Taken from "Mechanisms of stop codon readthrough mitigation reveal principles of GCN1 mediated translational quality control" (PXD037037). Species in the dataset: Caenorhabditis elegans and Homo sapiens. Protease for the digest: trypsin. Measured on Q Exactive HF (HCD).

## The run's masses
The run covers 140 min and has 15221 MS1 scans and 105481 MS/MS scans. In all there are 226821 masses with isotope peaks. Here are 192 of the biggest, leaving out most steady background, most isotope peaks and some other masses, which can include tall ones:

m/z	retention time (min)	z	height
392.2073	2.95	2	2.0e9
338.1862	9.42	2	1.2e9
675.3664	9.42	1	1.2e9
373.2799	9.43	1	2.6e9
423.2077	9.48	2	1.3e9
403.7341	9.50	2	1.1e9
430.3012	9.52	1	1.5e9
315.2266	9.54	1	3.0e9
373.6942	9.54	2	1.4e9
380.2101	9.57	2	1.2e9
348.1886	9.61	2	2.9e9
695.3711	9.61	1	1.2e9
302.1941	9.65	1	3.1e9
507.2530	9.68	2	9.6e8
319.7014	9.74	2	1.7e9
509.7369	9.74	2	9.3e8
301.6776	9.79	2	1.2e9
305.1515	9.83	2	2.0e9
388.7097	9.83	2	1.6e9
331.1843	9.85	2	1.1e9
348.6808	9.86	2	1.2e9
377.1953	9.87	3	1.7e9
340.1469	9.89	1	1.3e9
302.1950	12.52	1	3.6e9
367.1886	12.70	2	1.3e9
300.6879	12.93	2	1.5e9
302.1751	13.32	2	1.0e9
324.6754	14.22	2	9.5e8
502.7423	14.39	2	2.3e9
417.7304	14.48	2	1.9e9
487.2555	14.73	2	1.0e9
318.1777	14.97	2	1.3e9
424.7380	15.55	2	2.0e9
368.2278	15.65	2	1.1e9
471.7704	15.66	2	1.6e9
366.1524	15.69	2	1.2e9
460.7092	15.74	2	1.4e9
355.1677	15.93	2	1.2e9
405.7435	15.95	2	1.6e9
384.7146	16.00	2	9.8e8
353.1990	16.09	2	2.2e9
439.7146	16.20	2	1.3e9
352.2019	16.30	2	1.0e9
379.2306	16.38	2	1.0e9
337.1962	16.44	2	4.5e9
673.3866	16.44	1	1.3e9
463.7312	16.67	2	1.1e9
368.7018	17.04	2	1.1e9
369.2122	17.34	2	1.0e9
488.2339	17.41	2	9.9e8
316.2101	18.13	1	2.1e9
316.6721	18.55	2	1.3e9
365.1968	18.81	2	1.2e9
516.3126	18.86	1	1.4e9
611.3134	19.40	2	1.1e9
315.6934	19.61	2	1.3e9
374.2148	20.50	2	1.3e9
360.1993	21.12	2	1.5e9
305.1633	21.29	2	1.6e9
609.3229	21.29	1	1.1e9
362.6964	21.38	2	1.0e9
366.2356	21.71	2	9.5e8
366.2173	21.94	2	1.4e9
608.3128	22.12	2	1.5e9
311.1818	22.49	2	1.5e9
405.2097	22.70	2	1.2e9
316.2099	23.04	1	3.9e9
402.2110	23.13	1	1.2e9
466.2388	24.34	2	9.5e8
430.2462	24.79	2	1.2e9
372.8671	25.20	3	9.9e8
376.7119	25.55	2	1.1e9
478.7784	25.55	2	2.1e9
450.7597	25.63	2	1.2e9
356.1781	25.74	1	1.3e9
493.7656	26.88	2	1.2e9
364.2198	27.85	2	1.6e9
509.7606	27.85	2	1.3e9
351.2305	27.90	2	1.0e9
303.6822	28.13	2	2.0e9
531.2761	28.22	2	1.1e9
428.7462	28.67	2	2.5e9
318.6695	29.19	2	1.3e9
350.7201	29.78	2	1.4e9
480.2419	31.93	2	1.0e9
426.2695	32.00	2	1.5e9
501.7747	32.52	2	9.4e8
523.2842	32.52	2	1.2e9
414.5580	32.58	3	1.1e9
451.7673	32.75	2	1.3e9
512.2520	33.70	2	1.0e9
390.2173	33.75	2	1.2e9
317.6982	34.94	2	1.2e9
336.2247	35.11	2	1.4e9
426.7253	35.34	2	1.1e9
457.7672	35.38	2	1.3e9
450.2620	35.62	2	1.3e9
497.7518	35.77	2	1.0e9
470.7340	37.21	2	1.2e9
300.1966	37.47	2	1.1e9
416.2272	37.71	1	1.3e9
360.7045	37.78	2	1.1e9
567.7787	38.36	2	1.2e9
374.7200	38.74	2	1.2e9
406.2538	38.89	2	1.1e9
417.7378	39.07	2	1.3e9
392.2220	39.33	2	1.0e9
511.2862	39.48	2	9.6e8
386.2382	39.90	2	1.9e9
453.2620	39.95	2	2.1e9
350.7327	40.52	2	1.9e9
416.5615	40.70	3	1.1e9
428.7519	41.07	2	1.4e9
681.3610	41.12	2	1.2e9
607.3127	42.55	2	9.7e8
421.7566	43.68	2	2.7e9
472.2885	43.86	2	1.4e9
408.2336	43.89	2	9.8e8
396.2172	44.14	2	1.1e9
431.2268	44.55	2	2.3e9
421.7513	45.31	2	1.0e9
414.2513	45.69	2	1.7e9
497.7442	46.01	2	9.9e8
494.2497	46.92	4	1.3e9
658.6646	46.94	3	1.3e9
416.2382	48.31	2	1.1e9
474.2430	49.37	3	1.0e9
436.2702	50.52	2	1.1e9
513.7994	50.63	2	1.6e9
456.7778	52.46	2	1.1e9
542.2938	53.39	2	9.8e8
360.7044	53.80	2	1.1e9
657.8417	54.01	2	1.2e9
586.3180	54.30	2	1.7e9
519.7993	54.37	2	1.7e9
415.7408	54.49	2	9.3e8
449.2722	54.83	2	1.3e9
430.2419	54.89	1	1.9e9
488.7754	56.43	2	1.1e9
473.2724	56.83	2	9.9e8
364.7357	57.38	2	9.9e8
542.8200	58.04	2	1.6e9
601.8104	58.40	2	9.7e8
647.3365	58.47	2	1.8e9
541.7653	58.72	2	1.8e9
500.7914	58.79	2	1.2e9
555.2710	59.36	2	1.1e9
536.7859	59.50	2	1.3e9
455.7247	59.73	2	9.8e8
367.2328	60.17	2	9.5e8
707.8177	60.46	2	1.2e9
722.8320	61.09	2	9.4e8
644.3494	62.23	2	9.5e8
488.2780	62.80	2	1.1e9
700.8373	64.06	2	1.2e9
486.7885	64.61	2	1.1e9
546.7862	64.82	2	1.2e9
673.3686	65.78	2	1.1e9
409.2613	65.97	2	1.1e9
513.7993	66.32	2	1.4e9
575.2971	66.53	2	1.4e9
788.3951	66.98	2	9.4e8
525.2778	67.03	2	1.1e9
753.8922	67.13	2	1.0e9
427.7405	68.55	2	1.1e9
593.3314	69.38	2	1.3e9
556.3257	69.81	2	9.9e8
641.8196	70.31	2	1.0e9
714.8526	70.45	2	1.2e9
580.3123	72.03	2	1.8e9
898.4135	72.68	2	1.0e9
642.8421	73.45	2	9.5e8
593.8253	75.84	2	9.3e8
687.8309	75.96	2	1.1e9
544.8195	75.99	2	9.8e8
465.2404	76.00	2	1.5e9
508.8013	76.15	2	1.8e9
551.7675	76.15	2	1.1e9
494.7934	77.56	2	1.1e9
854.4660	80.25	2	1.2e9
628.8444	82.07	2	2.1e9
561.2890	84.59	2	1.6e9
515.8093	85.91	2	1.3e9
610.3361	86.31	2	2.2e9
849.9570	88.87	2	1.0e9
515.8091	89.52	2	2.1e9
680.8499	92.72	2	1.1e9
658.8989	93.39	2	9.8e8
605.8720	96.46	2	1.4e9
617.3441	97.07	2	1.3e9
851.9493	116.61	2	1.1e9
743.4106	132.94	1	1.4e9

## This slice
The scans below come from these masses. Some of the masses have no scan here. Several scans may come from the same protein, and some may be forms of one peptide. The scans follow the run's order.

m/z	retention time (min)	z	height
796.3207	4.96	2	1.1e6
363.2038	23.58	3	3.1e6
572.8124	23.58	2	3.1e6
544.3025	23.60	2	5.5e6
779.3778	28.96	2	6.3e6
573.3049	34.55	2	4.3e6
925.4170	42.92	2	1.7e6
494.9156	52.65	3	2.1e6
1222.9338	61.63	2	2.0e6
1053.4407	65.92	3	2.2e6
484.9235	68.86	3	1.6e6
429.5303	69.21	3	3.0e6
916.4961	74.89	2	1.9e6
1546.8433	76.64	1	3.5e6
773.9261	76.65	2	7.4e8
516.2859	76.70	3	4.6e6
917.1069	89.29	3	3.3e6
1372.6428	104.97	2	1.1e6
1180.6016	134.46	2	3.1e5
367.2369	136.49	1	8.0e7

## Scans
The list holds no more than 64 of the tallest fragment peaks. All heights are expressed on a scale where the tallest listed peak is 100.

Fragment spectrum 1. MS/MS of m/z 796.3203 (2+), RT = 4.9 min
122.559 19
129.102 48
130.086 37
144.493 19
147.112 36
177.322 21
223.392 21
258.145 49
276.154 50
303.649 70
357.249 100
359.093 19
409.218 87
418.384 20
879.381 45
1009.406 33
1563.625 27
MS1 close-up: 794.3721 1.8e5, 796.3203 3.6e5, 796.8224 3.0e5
Labelled peaks: y1 +K (147.112), y2 +E (276.154), y9 (1009.406), y1-H2O (129.102), y1-NH3 (130.086), y2-H2O (258.145)
Leading candidate: KDDSHSAEDSEDEK
Probability correct: 60%
Other candidates: none of these, probability 40%
Protein: Nuclear ubiquitous casein and cyclin-dependent kinase substrate 1 (NUCKS1, Q9H1E3, Homo sapiens), if the peptide is right

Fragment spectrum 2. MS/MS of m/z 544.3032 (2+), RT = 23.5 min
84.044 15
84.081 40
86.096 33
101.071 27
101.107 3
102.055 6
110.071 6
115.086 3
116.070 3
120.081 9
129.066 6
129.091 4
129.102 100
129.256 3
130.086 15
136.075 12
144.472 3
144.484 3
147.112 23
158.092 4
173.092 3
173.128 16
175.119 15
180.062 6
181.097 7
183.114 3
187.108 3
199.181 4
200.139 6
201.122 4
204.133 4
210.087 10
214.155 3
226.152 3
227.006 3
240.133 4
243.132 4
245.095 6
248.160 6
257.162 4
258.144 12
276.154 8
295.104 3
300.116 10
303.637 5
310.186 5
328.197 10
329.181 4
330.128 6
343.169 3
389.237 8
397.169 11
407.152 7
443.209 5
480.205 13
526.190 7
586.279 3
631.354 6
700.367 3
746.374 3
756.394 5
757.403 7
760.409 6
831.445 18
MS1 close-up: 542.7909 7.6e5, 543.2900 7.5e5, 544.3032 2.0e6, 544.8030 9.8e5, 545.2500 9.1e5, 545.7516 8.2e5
Labelled peaks: y1 +K (147.112), y2 +E (276.154), y3 +L (389.237), y5 +EI (631.354), y6 +E (760.409), y7 +A (831.445), b2 +GA (129.066), b3 +K (257.162), b4 +A (328.197), b6 +EE (586.279), y1-H2O (129.102), y1-NH3 (130.086), y2-H2O (258.144), b3-NH3 (240.133), b4-H2O (310.186), a2 (101.071), int KAE (329.181), int AEE (330.128), int AEEI (443.209), imm(E-H2O) (84.044), imm(K-NH3) (84.081), imm(L/I) (86.096), imm(K) (101.107), imm(E) (102.055)
Leading candidate: GAKAEEILEK
Probability correct: 99%
Protein: Large ribosomal subunit protein uL5 (RPL11, P62913, Homo sapiens)

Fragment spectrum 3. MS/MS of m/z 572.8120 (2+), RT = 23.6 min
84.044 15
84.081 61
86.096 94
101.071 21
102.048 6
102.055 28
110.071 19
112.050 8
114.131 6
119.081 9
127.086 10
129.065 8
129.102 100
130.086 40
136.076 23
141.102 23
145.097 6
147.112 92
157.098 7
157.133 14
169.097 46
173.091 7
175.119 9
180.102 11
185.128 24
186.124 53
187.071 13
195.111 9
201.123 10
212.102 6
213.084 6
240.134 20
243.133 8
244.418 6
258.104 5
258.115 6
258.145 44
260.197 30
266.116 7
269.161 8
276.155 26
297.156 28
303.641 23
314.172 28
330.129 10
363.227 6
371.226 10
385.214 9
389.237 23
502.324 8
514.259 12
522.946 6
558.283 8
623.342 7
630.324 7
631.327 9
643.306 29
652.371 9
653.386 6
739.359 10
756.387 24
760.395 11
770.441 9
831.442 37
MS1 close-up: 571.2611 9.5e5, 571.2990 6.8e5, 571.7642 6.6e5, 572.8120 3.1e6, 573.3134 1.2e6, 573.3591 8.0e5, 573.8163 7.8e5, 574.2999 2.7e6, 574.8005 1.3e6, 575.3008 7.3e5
Relative to scan 2, the neutral mass is about 57.02 Da heavier. The peaks in common include scan 2's b2, y1, y2, y3, y6 and y7. Shifted by that mass: that scan's b4 to 385.214, b6 to 643.306.
Labelled peaks: y1 +K (147.112), y2 +E (276.155), y3 +L (389.237), y4 +I (502.324), y6 +EE (760.395), y7 +A (831.442), b2 +GA (129.065), b4 +K[Carbamidomethyl]A (385.214), b5 +E (514.259), b6 +E (643.306), b7 +I (756.387), y1-H2O (129.102), y1-NH3 (130.086), y2-H2O (258.145), y3-H2O (371.226), b3-NH3 (297.156), b7-NH3 (739.359), a2 (101.071), int EI (243.133), int AEE (330.129), imm(E-H2O) (84.044), imm(K-NH3) (84.081), imm(L/I) (86.096), imm(E) (102.055)
Leading candidate: GAK[Carbamidomethyl]AEEILEK
Probability correct: 85%
Other candidates: none of these, probability 15%
Protein: Large ribosomal subunit protein uL5 (RPL11, P62913, Homo sapiens)

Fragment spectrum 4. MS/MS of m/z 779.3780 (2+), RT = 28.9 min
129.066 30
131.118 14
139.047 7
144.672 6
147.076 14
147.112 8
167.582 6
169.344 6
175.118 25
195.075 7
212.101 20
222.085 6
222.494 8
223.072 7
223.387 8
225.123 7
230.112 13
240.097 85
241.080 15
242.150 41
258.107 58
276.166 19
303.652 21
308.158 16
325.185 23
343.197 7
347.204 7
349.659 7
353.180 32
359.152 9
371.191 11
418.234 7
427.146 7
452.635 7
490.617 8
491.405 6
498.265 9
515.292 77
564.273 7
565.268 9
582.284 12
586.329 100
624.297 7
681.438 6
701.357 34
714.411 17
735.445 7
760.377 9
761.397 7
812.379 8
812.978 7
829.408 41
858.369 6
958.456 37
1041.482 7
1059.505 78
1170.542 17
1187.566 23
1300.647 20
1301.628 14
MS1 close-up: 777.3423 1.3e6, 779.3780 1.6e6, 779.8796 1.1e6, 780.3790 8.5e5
Labelled peaks: y1 +R (175.118), y2 +T (276.166), y3 +A (347.204), y5 +PA (515.292), y6 +A (586.329), y7 +D (701.357), y8 +Q (829.408), y9 +E (958.456), y10 +T (1059.505), y11 +Q (1187.566), y12 +L (1300.647), b2 +EQ (258.107), b3 +L (371.191), y5-NH3 (498.265), y11-NH3 (1170.542), b2-H2O (240.097), b2-NH3 (241.080), b3-H2O (353.180), b5-H2O (582.284), a2 (230.112), a3 (343.197), int QL (242.150), int QTE (359.152)
Leading candidate: EQLQTEQDAPAATR
Probability correct: 99%
Protein: E3 ubiquitin-protein ligase RNF170 (RNF170, Q96K19, Homo sapiens)

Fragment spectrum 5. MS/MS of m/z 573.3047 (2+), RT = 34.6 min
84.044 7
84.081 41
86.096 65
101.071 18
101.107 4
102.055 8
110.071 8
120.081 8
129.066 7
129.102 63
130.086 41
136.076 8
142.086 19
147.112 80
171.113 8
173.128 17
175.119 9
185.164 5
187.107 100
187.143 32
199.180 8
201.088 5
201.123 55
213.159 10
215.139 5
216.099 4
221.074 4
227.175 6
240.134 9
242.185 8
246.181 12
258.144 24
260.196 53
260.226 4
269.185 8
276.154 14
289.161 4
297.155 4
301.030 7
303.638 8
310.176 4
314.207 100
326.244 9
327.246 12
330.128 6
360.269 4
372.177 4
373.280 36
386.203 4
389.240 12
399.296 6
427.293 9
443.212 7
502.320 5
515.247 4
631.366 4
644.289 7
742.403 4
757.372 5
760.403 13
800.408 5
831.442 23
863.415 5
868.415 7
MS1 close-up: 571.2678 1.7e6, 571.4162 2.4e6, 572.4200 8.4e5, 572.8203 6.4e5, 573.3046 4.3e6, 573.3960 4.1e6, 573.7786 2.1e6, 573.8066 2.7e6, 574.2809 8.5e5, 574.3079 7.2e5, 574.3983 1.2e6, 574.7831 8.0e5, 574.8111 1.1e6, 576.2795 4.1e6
Against scan 3, this peptide measures about 0.99 Da heavier. Recurring here: that scan's b2, y1, y2, y3, y4, y6 and y7. Moved by the same mass: that scan's b4 to 386.203, b5 to 515.247, b6 to 644.289, b7 to 757.372.
Labelled peaks: y1 +K (147.112), y2 +E (276.154), y3 +L (389.240), y4 +I (502.320), y5 +E (631.366), y6 +E (760.403), y7 +A (831.442), b2 +GA (129.066), b4 +K[Carboxymethyl]A (386.203), b5 +E (515.247), b6 +E (644.289), b7 +I (757.372), y1-H2O (129.102), y1-NH3 (130.086), y2-H2O (258.144), y6-H2O (742.403), b3-H2O (297.155), a2 (101.071), int AEE (330.128), int EEI (372.177), int AEEI (443.212), imm(E-H2O) (84.044), imm(K-NH3) (84.081), imm(L/I) (86.096), imm(K) (101.107), imm(E) (102.055)
Leading candidate: GAK[Carboxymethyl]AEEILEK
Probability correct: 75%
Other candidates: none of these, probability 25%
Protein: Large ribosomal subunit protein uL5 (RPL11, P62913, Homo sapiens), if the peptide is right

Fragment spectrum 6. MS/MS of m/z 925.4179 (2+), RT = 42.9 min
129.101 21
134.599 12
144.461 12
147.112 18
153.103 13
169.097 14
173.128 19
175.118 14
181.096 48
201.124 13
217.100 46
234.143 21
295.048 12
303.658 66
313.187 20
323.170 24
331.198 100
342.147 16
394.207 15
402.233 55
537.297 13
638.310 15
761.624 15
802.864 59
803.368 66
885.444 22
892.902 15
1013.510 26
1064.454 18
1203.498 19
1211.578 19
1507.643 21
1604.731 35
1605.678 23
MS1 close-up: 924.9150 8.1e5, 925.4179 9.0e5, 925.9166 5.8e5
Labelled peaks: y1 +K (147.112), y2 +S (234.143), y3 +P (331.198), y4 +A (402.233), y10 (1064.454), y15 (1604.731), y15++ (802.864), b3 +M[Oxidation]PP (342.147), y1-H2O (129.101), y3-H2O (313.187), b2-CH4SO (181.096), a2 (217.100), int AP (169.097), int PPQ (323.170), int PPQA (394.207), y15++ M+1 (803.368)
Leading candidate: M[Oxidation]PPPQAFTC[Carbamidomethyl]NTADAPSK as its M+1 isotope
Probability correct: 90%
Protein: Mitochondrial Rho GTPase 1 (RHOT1, Q8IXI2, Homo sapiens)

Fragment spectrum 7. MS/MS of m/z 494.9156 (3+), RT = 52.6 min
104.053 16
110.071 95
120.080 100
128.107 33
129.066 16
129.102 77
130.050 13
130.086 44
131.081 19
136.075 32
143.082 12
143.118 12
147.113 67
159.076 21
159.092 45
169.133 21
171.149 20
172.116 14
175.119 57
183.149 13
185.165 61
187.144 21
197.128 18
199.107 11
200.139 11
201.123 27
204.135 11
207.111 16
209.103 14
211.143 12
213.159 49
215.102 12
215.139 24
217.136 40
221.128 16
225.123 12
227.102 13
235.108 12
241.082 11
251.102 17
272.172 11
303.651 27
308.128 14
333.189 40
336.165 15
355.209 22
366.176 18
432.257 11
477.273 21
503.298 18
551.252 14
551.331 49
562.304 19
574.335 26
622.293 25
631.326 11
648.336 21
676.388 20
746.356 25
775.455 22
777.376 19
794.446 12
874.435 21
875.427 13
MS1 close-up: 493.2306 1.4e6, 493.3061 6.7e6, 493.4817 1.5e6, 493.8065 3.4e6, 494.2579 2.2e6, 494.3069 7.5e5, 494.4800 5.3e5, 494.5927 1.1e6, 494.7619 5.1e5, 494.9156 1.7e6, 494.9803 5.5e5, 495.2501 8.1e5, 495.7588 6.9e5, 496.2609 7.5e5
Labelled peaks: y1 +K (147.113), y2 +W (333.189), y3 +V (432.257), y4 +A (503.298), y5 +A (574.335), b3 +DLH (366.176), b5 +GQ (551.252), b6 +A (622.293), y1-H2O (129.102), y1-NH3 (130.086), a2 (201.123), imm(H) (110.071), imm(W) (159.092)
Leading candidate: DLHGQAESAAAVWK
Probability correct: 99%
Protein: E3 ubiquitin-protein ligase RNF187 (RNF187, Q5TA31, Homo sapiens)

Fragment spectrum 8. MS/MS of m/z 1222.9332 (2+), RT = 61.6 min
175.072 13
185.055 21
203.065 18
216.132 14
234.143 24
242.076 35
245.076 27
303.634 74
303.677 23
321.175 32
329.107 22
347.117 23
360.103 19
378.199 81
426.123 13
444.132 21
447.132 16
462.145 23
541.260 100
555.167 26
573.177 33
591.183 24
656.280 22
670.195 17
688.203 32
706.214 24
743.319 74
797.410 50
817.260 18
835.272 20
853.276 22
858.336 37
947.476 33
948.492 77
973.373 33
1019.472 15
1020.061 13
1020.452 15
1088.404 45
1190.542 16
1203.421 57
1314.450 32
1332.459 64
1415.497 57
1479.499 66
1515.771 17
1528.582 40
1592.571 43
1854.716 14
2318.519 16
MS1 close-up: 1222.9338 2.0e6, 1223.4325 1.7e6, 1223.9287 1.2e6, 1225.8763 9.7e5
Labelled peaks: y2 +SK (234.143), y3 +S (321.175), y4 +G (378.199), y5 +Y (541.260), y6 +D (656.280), y7 +S (743.319), y8 +D (858.336), y9 +D (973.373), y10 +D (1088.404), y11 +D (1203.421), y12 +E (1332.459), y13 +M[Oxidation] (1479.499), y14 +L (1592.571), b2 +DS (203.065), b4 +GS (347.117), b5 +D (462.145), b6 +E (591.183), b7 +D (706.214), b8 +F (853.276), y2-H2O (216.132), y12-H2O (1314.450), y13-CH4SO (1415.497), y14-CH4SO (1528.582), b2-H2O (185.055), b3-H2O (242.076), b4-H2O (329.107), b5-H2O (444.132), b6-H2O (573.177), b7-H2O (688.203), b8-H2O (835.272), a2 (175.072), int DE (245.076), int DED (360.103), int SDED (447.132)
Leading candidate: DSGSDEDFLM[Oxidation]EDDDDSDYGSSK
Probability correct: 99%
Protein: Nuclear ubiquitous casein and cyclin-dependent kinase substrate 1 (NUCKS1, Q9H1E3, Homo sapiens)

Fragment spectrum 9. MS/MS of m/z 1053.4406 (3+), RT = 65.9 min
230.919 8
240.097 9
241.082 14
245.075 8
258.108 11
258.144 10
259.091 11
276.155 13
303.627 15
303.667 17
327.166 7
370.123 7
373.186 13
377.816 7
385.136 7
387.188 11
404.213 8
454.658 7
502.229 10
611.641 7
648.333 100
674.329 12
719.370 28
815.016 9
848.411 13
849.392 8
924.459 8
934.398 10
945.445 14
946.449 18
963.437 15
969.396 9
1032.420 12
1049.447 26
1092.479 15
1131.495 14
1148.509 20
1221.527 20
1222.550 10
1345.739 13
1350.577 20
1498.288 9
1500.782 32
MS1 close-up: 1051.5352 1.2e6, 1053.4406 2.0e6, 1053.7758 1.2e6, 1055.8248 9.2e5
Labelled peaks: y2 +EK (276.155), y3 +Q (404.213), y5 +PF (648.333), y6 +A (719.370), y7 +E (848.411), y8 +D (963.437), y9 +E (1092.479), y10 +E (1221.527), y11 +E (1350.577), b5 (674.329), b7 +ME (934.398), b8 +D (1049.447), b9 +V (1148.509), y2-H2O (258.144), y3-NH3 (387.188), b8-NH3 (1032.420), b9-NH3 (1131.495), int EQ-H2O (240.097), int EE-H2O (241.082), int ED (245.075), int EQ (258.108), int EE (259.091), int PFQ (373.186), int PFQE (502.229)
Leading candidate: QREM[Oxidation]LMEDVGSEEEQEEEDEAPFQEK as its M+1 isotope
Probability correct: 90%
Other candidates: QREMLM[Oxidation]EDVGSEEEQEEEDEAPFQEK as its M+1 isotope, probability 5%
Same sequence; the site is what is uncertain.
Protein: Nuclear ubiquitous casein and cyclin-dependent kinase substrate 1 (NUCKS1, Q9H1E3, Homo sapiens)

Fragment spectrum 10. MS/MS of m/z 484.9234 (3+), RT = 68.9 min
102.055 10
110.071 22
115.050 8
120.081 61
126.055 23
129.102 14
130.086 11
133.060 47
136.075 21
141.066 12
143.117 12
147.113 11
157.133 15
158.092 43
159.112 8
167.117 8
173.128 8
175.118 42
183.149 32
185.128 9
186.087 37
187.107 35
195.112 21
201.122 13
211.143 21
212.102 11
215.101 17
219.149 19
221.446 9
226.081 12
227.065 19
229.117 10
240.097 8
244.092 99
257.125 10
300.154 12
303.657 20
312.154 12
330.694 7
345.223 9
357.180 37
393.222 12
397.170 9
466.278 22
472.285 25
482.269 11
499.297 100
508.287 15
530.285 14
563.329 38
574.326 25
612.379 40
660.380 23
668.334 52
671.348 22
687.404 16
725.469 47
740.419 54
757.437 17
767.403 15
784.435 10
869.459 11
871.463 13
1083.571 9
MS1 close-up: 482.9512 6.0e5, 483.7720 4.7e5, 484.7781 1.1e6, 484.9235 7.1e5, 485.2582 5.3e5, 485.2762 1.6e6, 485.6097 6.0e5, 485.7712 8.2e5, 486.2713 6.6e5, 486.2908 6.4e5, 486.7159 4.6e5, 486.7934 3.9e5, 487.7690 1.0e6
Labelled peaks: y1 +R (175.118), y3 +AF (393.222), y4 +H (530.285), y6 +PI (740.419), y7 +E (869.459), y9 +DV (1083.571), b2 +NA (186.087), b3 +A (257.125), b3-NH3 (240.097), a2 (158.092), int ALD (300.154), imm(E) (102.055), imm(H) (110.071), imm(F) (120.081)
Leading candidate: NAALDVEPIHAFR
Probability correct: 99%
Protein: Striatin-4 (STRN4, Q9NRL3, Homo sapiens)

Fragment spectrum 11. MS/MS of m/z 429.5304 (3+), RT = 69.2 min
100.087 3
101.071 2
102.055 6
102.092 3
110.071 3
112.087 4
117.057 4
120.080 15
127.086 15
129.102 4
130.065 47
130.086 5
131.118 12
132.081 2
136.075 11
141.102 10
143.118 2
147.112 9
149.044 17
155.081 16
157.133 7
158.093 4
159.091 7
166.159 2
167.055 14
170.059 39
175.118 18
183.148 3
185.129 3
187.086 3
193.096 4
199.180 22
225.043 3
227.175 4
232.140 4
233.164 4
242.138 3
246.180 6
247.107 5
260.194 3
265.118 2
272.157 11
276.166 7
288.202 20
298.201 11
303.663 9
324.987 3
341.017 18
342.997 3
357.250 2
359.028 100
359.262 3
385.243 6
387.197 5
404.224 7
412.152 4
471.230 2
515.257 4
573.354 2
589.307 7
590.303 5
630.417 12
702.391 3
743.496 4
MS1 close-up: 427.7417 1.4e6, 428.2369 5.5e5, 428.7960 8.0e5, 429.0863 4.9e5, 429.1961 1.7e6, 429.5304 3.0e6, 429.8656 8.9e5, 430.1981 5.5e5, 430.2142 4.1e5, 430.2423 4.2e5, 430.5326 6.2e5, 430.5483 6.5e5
Labelled peaks: no ion series assigned
Leading candidate: not identified

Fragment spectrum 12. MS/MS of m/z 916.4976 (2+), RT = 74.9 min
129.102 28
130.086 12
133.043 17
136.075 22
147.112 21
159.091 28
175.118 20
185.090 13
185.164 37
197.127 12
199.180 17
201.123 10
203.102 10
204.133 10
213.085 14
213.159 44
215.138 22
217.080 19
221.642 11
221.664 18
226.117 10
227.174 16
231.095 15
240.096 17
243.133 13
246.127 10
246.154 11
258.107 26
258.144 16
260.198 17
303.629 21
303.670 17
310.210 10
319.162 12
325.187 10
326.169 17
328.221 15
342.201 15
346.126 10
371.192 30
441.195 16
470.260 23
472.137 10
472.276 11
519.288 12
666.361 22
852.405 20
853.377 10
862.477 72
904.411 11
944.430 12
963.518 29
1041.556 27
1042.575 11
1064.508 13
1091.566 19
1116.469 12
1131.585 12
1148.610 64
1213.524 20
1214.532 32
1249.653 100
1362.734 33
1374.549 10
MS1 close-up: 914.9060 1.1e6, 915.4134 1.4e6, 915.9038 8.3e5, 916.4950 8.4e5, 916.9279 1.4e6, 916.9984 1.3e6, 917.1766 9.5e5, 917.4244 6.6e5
Labelled peaks: y1 +R (175.118), y2 +A (246.154), y4 +SK[Carboxymethyl] (519.288), y5 +F (666.361), y7 +PV (862.477), y8 +T (963.518), y10 +GQ (1148.610), y11 +T (1249.653), y12 +L (1362.734), b2 +VL (213.159), b3 +E (342.201), b4 +Q (470.260), y10-NH3 (1131.585), a2 (185.164), int LEQ (371.192)
Leading candidate: VLEQLTGQTPVFSK[Carboxymethyl]AR
Probability correct: 75%
Other candidates: none of these, probability 25%
Protein: Large ribosomal subunit protein uL5 (RPL11, P62913, Homo sapiens) (or a close relative), if the peptide is right

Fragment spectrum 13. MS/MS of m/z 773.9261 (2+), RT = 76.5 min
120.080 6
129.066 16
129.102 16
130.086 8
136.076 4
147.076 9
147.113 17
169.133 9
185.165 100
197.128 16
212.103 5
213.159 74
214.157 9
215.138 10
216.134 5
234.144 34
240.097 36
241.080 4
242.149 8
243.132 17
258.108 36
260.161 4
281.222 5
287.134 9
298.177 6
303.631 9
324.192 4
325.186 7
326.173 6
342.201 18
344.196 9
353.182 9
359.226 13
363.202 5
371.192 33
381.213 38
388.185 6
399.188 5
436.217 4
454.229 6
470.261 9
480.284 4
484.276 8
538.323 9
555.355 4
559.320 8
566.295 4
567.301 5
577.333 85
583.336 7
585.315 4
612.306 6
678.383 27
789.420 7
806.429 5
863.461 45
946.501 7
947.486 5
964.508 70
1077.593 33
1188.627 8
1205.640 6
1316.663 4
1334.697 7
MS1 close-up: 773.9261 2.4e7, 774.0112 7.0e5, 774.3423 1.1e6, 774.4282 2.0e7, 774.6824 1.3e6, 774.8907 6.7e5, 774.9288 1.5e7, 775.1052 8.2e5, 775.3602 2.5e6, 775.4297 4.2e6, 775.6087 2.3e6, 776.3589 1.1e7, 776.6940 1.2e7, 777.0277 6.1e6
Labelled peaks: y1 +K (147.113), y2 +S (234.144), y3 +F (381.213), y4 +V (480.284), y5 +P (577.333), y6 +T (678.383), y8 +GQ (863.461), y9 +T (964.508), y10 +L (1077.593), y11 +Q (1205.640), y12 +E (1334.697), b2 +VL (213.159), b3 +E (342.201), b4 +Q (470.261), b5 +L (583.336), y1-H2O (129.102), y1-NH3 (130.086), y2-H2O (216.134), y3-H2O (363.202), y5-H2O (559.320), y7-NH3 (789.420), y9-H2O (946.501), y9-NH3 (947.486), y11-NH3 (1188.627), b3-H2O (324.192), a2 (185.165), int PV-CO (169.133), int PV (197.128), int LT (215.138), int EQ-H2O (240.097), int QL (242.149), int LE (243.132), int EQ (258.108), int TGQ (287.134), int TPV (298.177), int PVF (344.196), int LEQ-H2O (353.182), int LEQ (371.192), int TGQT (388.185), int LEQL (484.276), imm(F) (120.080)
Leading candidate: VLEQLTGQTPVFSK
Probability correct: 99%
Protein: Large ribosomal subunit protein uL5 (RPL11, P62913, Homo sapiens) (or a close relative)

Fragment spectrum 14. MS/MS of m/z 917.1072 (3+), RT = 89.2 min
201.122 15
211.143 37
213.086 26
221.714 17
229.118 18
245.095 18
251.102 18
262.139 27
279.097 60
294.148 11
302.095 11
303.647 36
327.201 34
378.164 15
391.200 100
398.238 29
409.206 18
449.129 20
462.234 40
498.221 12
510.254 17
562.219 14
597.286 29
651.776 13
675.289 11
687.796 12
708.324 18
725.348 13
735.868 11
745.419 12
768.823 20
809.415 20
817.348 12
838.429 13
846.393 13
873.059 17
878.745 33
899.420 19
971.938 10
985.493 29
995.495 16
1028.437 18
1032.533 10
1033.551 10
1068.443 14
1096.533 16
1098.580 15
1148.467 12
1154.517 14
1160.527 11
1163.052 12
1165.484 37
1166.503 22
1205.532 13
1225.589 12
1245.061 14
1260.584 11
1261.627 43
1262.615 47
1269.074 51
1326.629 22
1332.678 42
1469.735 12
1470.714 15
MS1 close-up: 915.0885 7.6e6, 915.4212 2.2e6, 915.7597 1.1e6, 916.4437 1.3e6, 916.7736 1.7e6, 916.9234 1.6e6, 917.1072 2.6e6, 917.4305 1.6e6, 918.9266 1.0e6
Labelled peaks: y2 +DK (262.139), y3 +F (409.206), y4 +T (510.254), y5 +S (597.286), y6 +Q (725.348), y7 +L (838.429), y8 +F (985.493), y9 +L (1098.580), y11 +AY (1332.678), y12 +H (1469.735), y19++ (1163.052), y21+++ +PD (846.393), y22+++ +P (878.745), b2 +IP (211.143), b12++ (708.324), y3-H2O (391.200)
Leading candidate: IPPDC[Carbamidomethyl]TTELNHHAYLFLQSTFDK as its M+2 isotope
Probability correct: 99%
Protein: Mitochondrial Rho GTPase 1 (RHOT1, Q8IXI2, Homo sapiens)

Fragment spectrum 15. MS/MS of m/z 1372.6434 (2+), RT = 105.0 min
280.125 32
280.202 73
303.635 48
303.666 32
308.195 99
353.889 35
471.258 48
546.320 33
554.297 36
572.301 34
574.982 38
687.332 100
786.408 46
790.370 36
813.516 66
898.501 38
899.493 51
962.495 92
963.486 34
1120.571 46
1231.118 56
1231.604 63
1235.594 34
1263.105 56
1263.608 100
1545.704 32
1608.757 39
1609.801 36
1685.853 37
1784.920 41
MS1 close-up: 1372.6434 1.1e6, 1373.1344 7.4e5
Labelled peaks: y5 (687.332), y10 (1231.604), b8 (962.495)
Leading candidate: LTEKQAQYLGMSC[Carbamidomethyl]DGPFKPDHYR as its M+3 isotope
Probability correct: 40%
Other candidates: LTEKQ[Deamidated]AQYLGMSC[Carbamidomethyl]DGPFKPDHYR as its M+2 isotope, probability 10%; LTEKQAQ[Deamidated]YLGMSC[Carbamidomethyl]DGPFKPDHYR as its M+2 isotope, probability 10%; none of these, probability 40%
Deamidation and a 13C precursor both add about 1 Da.
Protein: Adenosylhomocysteinase (AHCY, P23526, Homo sapiens), if the peptide is right

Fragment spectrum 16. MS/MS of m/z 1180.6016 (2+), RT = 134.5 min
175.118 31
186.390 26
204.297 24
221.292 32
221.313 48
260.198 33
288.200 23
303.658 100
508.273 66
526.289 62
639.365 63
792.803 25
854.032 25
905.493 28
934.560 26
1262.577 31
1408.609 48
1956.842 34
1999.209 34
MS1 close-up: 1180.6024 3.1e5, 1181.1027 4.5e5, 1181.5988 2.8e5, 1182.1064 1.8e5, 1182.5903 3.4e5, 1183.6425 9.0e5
Labelled peaks: y1 +R (175.118), y2 +L (288.200), y12 (1408.609), b5 (526.289), b6 +L (639.365), b5-H2O (508.273), b9-H2O (934.560)
Leading candidate: [Gln->pyro-Glu]-QTVTLLLTVFGEDDQSQDVLR
Probability correct: 90%
Protein: E3 ubiquitin-protein ligase RNF170 (RNF170, Q96K19, Homo sapiens)

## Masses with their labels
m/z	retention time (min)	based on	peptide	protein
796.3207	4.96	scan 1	KDDSHSAEDSEDEK (uncertain)	NUCKS1, if the peptide is right
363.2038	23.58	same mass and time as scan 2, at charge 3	GAKAEEILEK	RPL11
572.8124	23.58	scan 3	GAK[Carbamidomethyl]AEEILEK	RPL11
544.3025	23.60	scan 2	GAKAEEILEK	RPL11
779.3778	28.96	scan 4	EQLQTEQDAPAATR	RNF170
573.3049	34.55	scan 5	GAK[Carboxymethyl]AEEILEK (uncertain)	RPL11, if the peptide is right
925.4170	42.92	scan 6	M[Oxidation]PPPQAFTC[Carbamidomethyl]NTADAPSK as its M+1 isotope	RHOT1
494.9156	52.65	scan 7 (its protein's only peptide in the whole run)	DLHGQAESAAAVWK	RNF187 (rests on one peptide)
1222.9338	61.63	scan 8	DSGSDEDFLM[Oxidation]EDDDDSDYGSSK	NUCKS1
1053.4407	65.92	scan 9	QREM[Oxidation]LMEDVGSEEEQEEEDEAPFQEK as its M+1 isotope (site uncertain)	NUCKS1
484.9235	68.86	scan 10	NAALDVEPIHAFR	STRN4
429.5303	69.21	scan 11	unlabelled	-
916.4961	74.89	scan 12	VLEQLTGQTPVFSK[Carboxymethyl]AR (uncertain)	RPL11 (or a close relative), if the peptide is right
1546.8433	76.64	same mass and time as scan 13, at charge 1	VLEQLTGQTPVFSK	RPL11 (or a close relative)
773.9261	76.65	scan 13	VLEQLTGQTPVFSK	RPL11 (or a close relative)
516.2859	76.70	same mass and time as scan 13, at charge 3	VLEQLTGQTPVFSK	RPL11 (or a close relative)
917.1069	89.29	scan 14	IPPDC[Carbamidomethyl]TTELNHHAYLFLQSTFDK as its M+2 isotope	RHOT1
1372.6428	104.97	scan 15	LTEKQAQYLGMSC[Carbamidomethyl]DGPFKPDHYR as its M+3 isotope (only a guess)	AHCY, if the peptide is right
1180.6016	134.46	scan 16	[Gln->pyro-Glu]-QTVTLLLTVFGEDDQSQDVLR	RNF170
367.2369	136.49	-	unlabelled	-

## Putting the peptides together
- Scans 2, 3 and 13: 2 peptides of Large ribosomal subunit protein uL5 (RPL11, P62913, Homo sapiens). These scans cover residues 39-52 and 76-85 of its 178 residues. 1 of the peptides could also come from a close relative. Scans 5 and 12 may belong here too.
- Scans 4 and 16: 2 peptides of E3 ubiquitin-protein ligase RNF170 (RNF170, Q96K19, Homo sapiens). These scans cover residues 65-78 and 131-151 of its 258 residues.
- Scans 6 and 14: 2 peptides of Mitochondrial Rho GTPase 1 (RHOT1, Q8IXI2, Homo sapiens). These scans cover residues 293-315 and 551-567 of its 618 residues.
- Scans 8 and 9: 2 peptides of Nuclear ubiquitous casein and cyclin-dependent kinase substrate 1 (NUCKS1, Q9H1E3, Homo sapiens). These scans cover residues 103-150 of its 243 residues. Scan 1 may belong here too.